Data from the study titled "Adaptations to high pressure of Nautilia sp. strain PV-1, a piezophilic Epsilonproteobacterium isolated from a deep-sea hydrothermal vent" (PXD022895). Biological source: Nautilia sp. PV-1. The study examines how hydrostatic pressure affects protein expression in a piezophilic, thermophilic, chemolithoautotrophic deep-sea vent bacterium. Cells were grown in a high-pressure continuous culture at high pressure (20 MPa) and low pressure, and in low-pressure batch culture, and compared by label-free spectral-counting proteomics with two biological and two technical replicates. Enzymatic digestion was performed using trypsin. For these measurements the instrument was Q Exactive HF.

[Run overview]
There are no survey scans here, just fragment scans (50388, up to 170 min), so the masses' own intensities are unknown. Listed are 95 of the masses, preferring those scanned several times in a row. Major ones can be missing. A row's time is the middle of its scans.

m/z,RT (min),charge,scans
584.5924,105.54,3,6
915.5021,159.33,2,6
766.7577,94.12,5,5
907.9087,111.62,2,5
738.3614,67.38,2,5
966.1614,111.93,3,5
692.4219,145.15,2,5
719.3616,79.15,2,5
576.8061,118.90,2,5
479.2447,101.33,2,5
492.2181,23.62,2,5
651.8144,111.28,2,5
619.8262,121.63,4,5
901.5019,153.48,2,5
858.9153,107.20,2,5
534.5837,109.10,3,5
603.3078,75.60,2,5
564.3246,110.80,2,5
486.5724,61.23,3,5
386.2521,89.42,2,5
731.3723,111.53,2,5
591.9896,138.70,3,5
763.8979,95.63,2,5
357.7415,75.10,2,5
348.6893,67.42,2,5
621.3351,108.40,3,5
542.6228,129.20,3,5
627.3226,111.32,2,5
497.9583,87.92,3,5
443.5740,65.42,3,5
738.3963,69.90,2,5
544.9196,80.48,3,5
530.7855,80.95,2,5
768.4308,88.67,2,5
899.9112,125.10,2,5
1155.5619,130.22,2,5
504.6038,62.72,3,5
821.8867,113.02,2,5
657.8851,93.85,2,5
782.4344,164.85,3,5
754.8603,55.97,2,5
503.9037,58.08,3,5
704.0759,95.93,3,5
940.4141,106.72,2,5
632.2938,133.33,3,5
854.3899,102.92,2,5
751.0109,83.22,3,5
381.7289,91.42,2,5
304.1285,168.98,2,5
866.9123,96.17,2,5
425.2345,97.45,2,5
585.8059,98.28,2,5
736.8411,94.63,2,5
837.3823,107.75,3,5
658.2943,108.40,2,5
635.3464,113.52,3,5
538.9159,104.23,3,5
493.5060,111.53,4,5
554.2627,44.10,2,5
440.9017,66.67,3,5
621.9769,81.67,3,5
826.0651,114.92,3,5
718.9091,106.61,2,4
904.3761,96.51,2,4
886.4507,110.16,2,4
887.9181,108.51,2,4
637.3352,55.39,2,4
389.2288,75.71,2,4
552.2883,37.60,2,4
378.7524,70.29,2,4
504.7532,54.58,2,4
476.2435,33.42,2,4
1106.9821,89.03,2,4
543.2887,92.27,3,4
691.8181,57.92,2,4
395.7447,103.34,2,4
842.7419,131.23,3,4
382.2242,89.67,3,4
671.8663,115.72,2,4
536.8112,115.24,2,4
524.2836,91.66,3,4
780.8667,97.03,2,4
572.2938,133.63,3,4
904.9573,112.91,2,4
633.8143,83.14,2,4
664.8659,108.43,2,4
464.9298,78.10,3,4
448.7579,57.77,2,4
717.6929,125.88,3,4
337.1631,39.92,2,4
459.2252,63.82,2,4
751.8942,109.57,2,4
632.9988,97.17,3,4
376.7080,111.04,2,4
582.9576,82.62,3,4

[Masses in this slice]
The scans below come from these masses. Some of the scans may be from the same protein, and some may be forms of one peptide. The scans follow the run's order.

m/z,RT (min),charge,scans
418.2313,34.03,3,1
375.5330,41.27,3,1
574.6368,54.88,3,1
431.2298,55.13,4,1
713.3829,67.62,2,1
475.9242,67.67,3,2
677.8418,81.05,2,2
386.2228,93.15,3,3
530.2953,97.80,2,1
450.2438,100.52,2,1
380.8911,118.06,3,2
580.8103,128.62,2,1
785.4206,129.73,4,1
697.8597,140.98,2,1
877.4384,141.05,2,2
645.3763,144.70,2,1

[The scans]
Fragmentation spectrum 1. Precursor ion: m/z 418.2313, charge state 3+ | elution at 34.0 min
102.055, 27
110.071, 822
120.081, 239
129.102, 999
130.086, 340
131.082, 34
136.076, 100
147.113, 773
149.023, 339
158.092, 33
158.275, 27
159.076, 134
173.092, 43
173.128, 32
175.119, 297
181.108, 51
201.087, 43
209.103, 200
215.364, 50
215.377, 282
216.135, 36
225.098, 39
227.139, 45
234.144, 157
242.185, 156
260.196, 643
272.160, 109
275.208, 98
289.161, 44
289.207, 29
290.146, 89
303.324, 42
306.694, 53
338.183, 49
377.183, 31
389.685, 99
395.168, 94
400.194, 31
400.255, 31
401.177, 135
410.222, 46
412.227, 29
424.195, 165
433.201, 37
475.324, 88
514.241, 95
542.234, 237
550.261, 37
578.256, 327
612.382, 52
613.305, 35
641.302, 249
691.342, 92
Proposed peptide: HAEGFVHSIKK, probability 99%
Peak assignments: {"129.102": "y1-H2O", "110.071": "imm. H", "147.113": "y1", "130.086": "y1-NH3", "641.302": "b6", "120.081": "imm. F", "542.234": "b5", "209.103": "b2", "424.195": "b8-H2O++", "242.185": "int(IK)", "389.685": "b7++", "275.208": "y2", "514.241": "a5", "395.168": "b4", "475.324": "y4", "306.694": "y5++", "612.382": "y5", "181.108": "a2", "338.183": "int(HSI)", "201.087": "int(AE)", "173.092": "int(AE-CO)", "225.098": "int(HS)", "433.201": "b8++", "613.305": "a6", "412.227": "p-H2O+++", "102.055": "imm. E"}

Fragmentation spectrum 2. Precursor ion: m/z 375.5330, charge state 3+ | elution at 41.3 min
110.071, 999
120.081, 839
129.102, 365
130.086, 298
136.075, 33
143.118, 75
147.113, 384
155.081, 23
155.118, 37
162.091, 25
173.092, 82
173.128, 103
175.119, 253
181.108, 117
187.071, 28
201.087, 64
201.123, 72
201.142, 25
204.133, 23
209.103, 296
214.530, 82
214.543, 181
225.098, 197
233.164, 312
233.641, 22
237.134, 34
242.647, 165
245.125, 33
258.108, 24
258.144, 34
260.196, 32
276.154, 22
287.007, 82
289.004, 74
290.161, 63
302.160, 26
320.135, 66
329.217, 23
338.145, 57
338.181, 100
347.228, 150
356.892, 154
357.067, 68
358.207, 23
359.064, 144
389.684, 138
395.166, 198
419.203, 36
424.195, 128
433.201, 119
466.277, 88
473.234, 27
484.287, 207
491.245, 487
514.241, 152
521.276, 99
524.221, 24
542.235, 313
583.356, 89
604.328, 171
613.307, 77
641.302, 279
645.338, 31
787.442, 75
Against scan 1, this peptide measures about 128.09 Da lighter. Recurring here: that scan's b2, b4, b5, b6, b7++, b8++ and y1. Shifted by that mass, divided by the ion's charge: that scan's y4 to 347.228 (y3 here), y5 to 484.287 (y4 here), y5++ to 242.647 (y4++ here).
Proposed peptide: HAEGFVHSIK, probability 99%
Peak assignments: {"110.071": "imm. H", "120.081": "imm. F", "147.113": "y1", "129.102": "y1-H2O", "542.235": "b5", "130.086": "y1-NH3", "209.103": "b2", "641.302": "b6", "484.287": "y4", "395.166": "b4", "225.098": "int(HS)", "242.647": "y4++", "514.241": "a5", "347.228": "y3", "389.684": "b7++", "424.195": "b8-H2O++", "433.201": "b8++", "181.108": "a2", "173.128": "int(SI-CO)", "338.181": "int(HSI)", "583.356": "y5", "466.277": "y4-H2O", "173.092": "int(AE-CO)", "613.307": "a6", "787.442": "y7", "201.123": "int(SI)", "320.135": "b3-H2O", "201.087": "int(AE)", "338.145": "b3", "237.134": "int(VH)", "260.196": "y2", "187.071": "int(EG)", "524.221": "b5-H2O", "258.108": "int(AEG)", "329.217": "y3-H2O", "233.641": "y4-H2O++"}

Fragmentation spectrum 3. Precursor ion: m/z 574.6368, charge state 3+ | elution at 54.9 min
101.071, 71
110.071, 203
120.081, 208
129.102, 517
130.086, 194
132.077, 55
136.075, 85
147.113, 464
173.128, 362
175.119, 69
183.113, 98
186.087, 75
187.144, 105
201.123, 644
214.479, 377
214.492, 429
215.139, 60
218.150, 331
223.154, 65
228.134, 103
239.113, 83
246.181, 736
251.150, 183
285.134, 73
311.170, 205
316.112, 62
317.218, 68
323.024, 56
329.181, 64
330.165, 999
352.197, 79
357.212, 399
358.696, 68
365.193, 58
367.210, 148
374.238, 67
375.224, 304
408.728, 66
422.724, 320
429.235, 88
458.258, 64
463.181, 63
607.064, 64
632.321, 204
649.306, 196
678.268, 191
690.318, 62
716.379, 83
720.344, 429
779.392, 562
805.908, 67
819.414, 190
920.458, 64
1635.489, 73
Proposed peptide: ITHLHNQVFEEGVAK, probability 99%
Peak assignments: {"201.123": "y2-NH3", "779.392": "y7", "129.102": "y1-H2O", "147.113": "y1", "357.212": "y4-NH3", "218.150": "y2", "422.724": "b7++", "120.081": "imm. F", "632.321": "y6", "110.071": "imm. H", "130.086": "y1-NH3", "187.144": "a2", "228.134": "int(GVA)", "716.379": "b6", "352.197": "b3", "101.071": "imm. Q", "358.696": "b6++", "317.218": "y3", "374.238": "y4", "463.181": "int(FEEG)", "316.112": "int(EEG)", "215.139": "b2", "365.193": "int(LHN)"}

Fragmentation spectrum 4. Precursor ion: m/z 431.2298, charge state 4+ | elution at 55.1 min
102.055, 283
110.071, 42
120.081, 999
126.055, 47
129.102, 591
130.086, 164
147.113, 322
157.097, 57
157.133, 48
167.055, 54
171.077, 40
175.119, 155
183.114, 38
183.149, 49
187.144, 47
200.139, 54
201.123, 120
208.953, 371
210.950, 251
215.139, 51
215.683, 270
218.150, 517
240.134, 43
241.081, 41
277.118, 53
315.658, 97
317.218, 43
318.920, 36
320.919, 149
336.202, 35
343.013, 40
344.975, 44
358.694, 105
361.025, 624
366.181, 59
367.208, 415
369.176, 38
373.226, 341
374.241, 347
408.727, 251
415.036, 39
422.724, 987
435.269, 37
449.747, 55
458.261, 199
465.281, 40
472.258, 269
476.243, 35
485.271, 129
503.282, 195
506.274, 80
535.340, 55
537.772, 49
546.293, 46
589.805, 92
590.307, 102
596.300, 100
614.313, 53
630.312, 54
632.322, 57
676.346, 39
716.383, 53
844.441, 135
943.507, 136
The same neutral mass as scan 3, at another charge and at about the same time. Shared peaks include that scan's b6, b6++, b7++, y1, y2, y3, y4 and y6.
Proposed peptide: ITHLHNQVFEEGVAK, probability 99%
Peak assignments: {"120.081": "imm. F", "422.724": "b7++", "129.102": "y1-H2O", "218.150": "y2", "374.241": "y4", "147.113": "y1", "102.055": "imm. E", "472.258": "b8++", "503.282": "y5", "130.086": "y1-NH3", "943.507": "b8", "844.441": "b7", "485.271": "y5-H2O", "201.123": "y2-NH3", "358.694": "b6++", "632.322": "y6", "157.097": "int(GV)", "200.139": "y2-H2O", "614.313": "y6-H2O", "277.118": "int(FE)", "716.383": "b6", "215.139": "b2", "187.144": "a2", "317.218": "y3", "110.071": "imm. H", "465.281": "b4"}

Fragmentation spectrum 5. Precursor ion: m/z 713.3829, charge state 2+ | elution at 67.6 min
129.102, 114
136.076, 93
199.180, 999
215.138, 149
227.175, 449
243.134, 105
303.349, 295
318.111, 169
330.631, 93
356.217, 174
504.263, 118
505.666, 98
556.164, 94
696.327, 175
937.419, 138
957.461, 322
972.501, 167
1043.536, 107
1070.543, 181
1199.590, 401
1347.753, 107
Proposed peptide: LIEISQTHELKD, probability 90%
Peak assignments: {"199.180": "a2", "227.175": "b2", "1199.590": "y10", "957.461": "y8", "1070.543": "y9", "356.217": "b3", "215.138": "int(IE-CO)", "504.263": "y4", "243.134": "int(IE)"}

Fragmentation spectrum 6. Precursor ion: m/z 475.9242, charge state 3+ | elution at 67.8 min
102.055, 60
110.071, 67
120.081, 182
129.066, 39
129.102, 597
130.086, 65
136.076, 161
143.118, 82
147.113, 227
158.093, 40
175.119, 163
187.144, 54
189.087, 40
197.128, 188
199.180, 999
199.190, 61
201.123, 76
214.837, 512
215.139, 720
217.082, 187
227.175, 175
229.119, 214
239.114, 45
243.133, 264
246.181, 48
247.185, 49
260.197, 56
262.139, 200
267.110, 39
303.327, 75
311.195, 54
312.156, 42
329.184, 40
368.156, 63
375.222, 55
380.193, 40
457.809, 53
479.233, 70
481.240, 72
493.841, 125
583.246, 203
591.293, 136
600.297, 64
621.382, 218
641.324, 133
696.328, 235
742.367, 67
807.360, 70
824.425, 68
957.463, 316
Proposed peptide: LIEISQTHELKD, probability 99%
Peak assignments: {"199.180": "a2", "957.463": "y8", "262.139": "y2", "227.175": "b2", "591.293": "y10-H2O++", "641.324": "y5", "481.240": "int(THEL)", "479.233": "y8++", "110.071": "imm. H", "742.367": "y6", "600.297": "y10++", "368.156": "int(THE)", "102.055": "imm. E", "375.222": "y3", "380.193": "int(HEL)"}

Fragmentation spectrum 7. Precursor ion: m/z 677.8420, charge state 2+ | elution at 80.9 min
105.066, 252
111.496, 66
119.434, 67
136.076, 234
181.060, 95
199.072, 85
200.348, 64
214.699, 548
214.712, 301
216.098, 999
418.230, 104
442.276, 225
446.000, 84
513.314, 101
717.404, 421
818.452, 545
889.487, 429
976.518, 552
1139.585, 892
Proposed peptide: SQYSATGFAGPVR[Methyl], probability 85%
Peak assignments: {"216.098": "b2", "1139.585": "y11", "976.518": "y10", "818.452": "y8", "889.487": "y9", "717.404": "y7", "136.076": "imm. Y", "442.276": "y4", "513.314": "y5", "199.072": "b2-NH3"}

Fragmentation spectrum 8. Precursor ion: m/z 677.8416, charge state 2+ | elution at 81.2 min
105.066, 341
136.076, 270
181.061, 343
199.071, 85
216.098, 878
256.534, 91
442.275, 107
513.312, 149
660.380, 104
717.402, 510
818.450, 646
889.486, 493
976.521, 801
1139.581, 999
The same precursor as scan 7 and at about the same time. The peaks in common include that scan's b2, y4, y5, y7, y8, y9, y10 and y11.
Proposed peptide: SQYSATGFAGPVR[Methyl], probability 85%
Peak assignments: {"1139.581": "y11", "216.098": "b2", "976.521": "y10", "818.450": "y8", "717.402": "y7", "889.486": "y9", "136.076": "imm. Y", "513.312": "y5", "442.275": "y4", "660.380": "y6", "199.071": "b2-NH3"}

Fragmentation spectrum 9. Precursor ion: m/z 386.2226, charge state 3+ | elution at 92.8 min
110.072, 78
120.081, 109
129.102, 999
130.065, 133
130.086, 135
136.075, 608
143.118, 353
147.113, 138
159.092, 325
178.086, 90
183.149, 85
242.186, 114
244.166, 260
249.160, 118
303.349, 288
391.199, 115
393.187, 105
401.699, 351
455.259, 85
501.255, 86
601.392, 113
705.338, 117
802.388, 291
Proposed peptide: IKLPWQM[Oxidation]PK, probability 99%
Peak assignments: {"129.102": "y1-H2O", "401.699": "y6++", "159.092": "imm. W", "802.388": "y6", "244.166": "y2", "147.113": "y1", "130.086": "y1-NH3", "705.338": "y5", "391.199": "y3", "242.186": "b2", "393.187": "y6-NH3++", "455.259": "y4-CH4SO"}

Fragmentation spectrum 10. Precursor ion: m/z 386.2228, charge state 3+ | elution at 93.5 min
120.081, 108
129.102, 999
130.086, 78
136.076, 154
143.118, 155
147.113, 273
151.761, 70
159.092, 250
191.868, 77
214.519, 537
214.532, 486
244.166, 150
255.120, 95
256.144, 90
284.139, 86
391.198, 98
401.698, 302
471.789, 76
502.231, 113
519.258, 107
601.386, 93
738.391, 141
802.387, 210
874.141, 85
Same precursor as scan 9. Recurring here: that scan's y1, y2, y3, y6 and y6++.
Proposed peptide: IKLPWQM[Oxidation]PK, probability 99%
Peak assignments: {"129.102": "y1-H2O", "401.698": "y6++", "147.113": "y1", "159.092": "imm. W", "802.387": "y6", "244.166": "y2", "738.391": "y6-CH4SO", "502.231": "y4-NH3", "519.258": "y4", "391.198": "y3", "130.086": "y1-NH3"}

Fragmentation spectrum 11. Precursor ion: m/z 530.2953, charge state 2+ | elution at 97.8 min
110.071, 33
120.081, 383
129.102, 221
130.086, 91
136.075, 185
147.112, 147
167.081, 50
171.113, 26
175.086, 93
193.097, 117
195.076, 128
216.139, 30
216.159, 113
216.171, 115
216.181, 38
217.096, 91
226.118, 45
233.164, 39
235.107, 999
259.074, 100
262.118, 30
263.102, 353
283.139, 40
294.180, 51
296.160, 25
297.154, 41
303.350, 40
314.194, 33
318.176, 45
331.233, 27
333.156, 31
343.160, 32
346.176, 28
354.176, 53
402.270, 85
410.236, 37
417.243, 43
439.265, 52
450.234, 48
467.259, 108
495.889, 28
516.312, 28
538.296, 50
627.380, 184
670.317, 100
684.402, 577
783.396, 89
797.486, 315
Proposed peptide: DFLGPQALAK, probability 99%
Peak assignments: {"235.107": "a2", "684.402": "y7", "120.081": "imm. F", "263.102": "b2", "797.486": "y8", "129.102": "y1-H2O", "627.380": "y6", "147.112": "y1", "130.086": "y1-NH3", "402.270": "y4", "354.176": "int(GPQA)", "226.118": "int(PQ)", "297.154": "int(PQA)", "283.139": "int(GPQ)", "410.236": "int(PQAL)", "314.194": "y6++", "331.233": "y3", "171.113": "int(LG)"}

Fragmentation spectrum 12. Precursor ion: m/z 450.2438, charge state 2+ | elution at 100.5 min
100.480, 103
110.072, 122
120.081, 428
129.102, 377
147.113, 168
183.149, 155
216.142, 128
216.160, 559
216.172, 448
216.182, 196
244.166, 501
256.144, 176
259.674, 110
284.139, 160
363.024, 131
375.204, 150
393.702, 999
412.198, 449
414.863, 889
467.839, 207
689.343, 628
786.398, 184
Proposed peptide: LPWQMPK, probability 90%
Peak assignments: {"393.702": "y6++", "689.343": "y5", "244.166": "y2", "412.198": "int(PWQ)", "129.102": "y1-H2O", "786.398": "y6", "147.113": "y1", "183.149": "a2", "375.204": "y3"}

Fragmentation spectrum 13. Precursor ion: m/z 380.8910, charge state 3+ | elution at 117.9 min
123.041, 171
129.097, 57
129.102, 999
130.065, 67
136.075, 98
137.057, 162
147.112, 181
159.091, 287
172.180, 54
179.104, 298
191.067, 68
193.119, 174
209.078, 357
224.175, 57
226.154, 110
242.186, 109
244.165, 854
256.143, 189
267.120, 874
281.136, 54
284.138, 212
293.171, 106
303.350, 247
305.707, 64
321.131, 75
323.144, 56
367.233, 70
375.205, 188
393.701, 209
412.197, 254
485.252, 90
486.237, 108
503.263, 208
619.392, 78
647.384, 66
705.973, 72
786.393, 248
Against scan 9, the neutral mass is about 15.99 Da lighter. Shared peaks include scan 9's b2, y1 and y2. Shifted by that mass, divided by the ion's charge: scan 9's y3 to 375.205, y6 to 786.393, y6++ to 393.701.
Proposed peptide: IKLPWQMPK, probability 99%
Peak assignments: {"129.102": "y1-H2O", "244.165": "y2", "159.091": "imm. W", "412.197": "int(PWQ)", "786.393": "y6", "393.701": "y6++", "503.263": "y4", "375.205": "y3", "147.112": "y1", "226.154": "y2-H2O", "242.186": "b2", "486.237": "y4-NH3", "485.252": "y4-H2O", "224.175": "b2-H2O"}

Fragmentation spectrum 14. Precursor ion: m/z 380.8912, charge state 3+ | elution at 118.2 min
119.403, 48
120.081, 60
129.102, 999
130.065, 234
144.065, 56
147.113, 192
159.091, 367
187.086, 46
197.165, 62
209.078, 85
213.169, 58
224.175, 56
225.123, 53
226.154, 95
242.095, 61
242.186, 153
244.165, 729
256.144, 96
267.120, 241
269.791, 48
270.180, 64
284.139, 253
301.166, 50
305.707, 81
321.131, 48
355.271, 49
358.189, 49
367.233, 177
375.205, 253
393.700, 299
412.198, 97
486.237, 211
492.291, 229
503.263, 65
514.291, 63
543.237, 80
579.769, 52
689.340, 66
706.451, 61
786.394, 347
The same precursor as scan 13 and at about the same time. Shared peaks include scan 13's b2, y1, y2, y3, y4, y6 and y6++.
Proposed peptide: IKLPWQMPK, probability 99%
Peak assignments: {"129.102": "y1-H2O", "244.165": "y2", "159.091": "imm. W", "786.394": "y6", "393.700": "y6++", "375.205": "y3", "284.139": "int(PW)", "486.237": "y4-NH3", "147.113": "y1", "242.186": "b2", "412.198": "int(PWQ)", "256.144": "int(PW-CO)", "226.154": "y2-H2O", "543.237": "int(PWQM)", "689.340": "y5", "503.263": "y4", "514.291": "y8++", "224.175": "b2-H2O", "355.271": "b3"}

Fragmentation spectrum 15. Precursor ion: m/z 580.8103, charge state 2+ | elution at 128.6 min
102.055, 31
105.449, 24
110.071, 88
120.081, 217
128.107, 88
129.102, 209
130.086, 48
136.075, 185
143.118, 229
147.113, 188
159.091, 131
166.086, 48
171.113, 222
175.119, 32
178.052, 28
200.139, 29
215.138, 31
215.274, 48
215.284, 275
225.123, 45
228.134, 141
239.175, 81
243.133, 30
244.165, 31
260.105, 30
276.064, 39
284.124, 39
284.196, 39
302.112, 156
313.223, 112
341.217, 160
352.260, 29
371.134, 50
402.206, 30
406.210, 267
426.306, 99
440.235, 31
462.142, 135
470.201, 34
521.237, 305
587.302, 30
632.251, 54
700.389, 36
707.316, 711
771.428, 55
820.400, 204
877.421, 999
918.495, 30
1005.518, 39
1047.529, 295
Proposed peptide: LGIGIWDC[Carbamidomethyl]VK, probability 99%
Peak assignments: {"877.421": "y7", "707.316": "y5", "521.237": "y4", "1047.529": "y9", "406.210": "y3", "143.118": "a2", "171.113": "b2", "129.102": "y1-H2O", "820.400": "y6", "147.113": "y1", "341.217": "b4", "302.112": "int(WD)", "228.134": "int(GIG)", "462.142": "int(WDC[Carbamidomethyl])", "159.091": "imm. W", "313.223": "a4", "130.086": "y1-NH3", "284.196": "b3", "276.064": "int(DC[Carbamidomethyl])", "260.105": "int(C[Carbamidomethyl]V)"}

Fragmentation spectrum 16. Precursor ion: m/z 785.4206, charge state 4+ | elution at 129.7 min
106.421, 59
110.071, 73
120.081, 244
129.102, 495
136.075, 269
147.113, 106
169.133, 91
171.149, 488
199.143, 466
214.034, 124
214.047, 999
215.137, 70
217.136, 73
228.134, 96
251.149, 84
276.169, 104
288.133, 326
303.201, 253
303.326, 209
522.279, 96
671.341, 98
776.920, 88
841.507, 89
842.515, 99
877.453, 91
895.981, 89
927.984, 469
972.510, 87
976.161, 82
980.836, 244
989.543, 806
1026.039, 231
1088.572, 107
Proposed peptide: no reliable match

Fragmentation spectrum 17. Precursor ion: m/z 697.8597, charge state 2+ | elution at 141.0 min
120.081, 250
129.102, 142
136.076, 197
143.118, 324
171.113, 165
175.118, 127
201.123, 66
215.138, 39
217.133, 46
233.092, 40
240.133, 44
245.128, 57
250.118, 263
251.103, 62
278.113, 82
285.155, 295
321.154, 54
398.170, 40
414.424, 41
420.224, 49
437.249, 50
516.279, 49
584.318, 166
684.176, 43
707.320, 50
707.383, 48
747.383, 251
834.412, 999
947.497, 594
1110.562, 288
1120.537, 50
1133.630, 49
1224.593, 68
Proposed peptide: GLNYLSYFVYR, probability 99%
Peak assignments: {"834.412": "y6", "947.497": "y7", "143.118": "a2", "285.155": "b3", "1110.562": "y8", "250.118": "int(NY-CO)", "747.383": "y5", "120.081": "imm. F", "136.076": "imm. Y", "584.318": "y4", "171.113": "b2", "175.118": "y1", "278.113": "int(NY)", "1224.593": "y9", "201.123": "int(LS)", "251.103": "int(SY)", "321.154": "y2-NH3", "437.249": "y3", "420.224": "y3-NH3", "233.092": "int(SY-H2O)", "398.170": "int(SYF)"}

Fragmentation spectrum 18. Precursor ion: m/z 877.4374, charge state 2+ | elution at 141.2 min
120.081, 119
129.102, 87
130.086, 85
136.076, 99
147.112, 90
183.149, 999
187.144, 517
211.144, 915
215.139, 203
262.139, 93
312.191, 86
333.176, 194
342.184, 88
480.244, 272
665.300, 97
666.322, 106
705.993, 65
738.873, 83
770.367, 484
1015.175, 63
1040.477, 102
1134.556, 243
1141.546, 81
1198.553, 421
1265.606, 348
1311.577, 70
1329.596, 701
Proposed peptide: none found

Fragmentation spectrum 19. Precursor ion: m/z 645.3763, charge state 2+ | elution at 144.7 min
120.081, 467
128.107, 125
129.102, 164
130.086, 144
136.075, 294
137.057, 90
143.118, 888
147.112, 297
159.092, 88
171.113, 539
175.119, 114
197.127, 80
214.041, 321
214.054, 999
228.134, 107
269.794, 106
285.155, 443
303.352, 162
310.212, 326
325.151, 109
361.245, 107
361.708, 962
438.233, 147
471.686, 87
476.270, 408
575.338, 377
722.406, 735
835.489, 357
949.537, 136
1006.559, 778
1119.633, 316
Proposed peptide: no peptide assigned

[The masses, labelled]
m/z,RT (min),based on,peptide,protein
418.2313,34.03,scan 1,HAEGFVHSIKK,Fumarate reductase iron-sulfur subunit (B9L9Z3)
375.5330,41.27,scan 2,HAEGFVHSIK,Fumarate reductase iron-sulfur subunit (B9L9Z3)
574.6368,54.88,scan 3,ITHLHNQVFEEGVAK,Fumarate reductase iron-sulfur subunit (B9L9Z3)
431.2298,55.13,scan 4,ITHLHNQVFEEGVAK,Fumarate reductase iron-sulfur subunit (B9L9Z3)
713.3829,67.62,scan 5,LIEISQTHELKD,Fumarate reductase iron-sulfur subunit (B9L9Z3)
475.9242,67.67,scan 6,LIEISQTHELKD,Fumarate reductase iron-sulfur subunit (B9L9Z3)
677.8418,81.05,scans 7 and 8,SQYSATGFAGPVR[Methyl],Hydrogenase-4 component B (B9L949)
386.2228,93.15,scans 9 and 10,IKLPWQM[Oxidation]PK,Fumarate reductase iron-sulfur subunit (B9L9Z3)
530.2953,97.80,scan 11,DFLGPQALAK,Fumarate reductase iron-sulfur subunit (B9L9Z3)
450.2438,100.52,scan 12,LPWQMPK,Fumarate reductase iron-sulfur subunit (B9L9Z3)
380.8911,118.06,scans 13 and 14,IKLPWQMPK,Fumarate reductase iron-sulfur subunit (B9L9Z3)
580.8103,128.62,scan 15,LGIGIWDC[Carbamidomethyl]VK,Fumarate reductase iron-sulfur subunit (B9L9Z3)
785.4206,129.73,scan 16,unlabelled,-
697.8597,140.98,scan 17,GLNYLSYFVYR,Hydrogenase-4 component B (B9L949)
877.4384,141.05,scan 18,unlabelled,-
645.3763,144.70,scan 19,unlabelled,-

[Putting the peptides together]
- Scans 1, 2, 3, 4, 5, 6, 9, 10, 11, 12, 13, 14 and 15: 8 peptides of Fumarate reductase iron-sulfur subunit (NAMH_1052, B9L9Z3, Nautilia profundicola). These scans cover residues 169-178, 201-210, 228-242, 249-259, 293-301 and 311-322 of its 322 residues.
- Scans 7, 8 and 17: 2 peptides of Hydrogenase-4 component B (NAMH_0754, B9L949, Nautilia profundicola). These scans cover residues 493-505 and 554-564 of its 619 residues.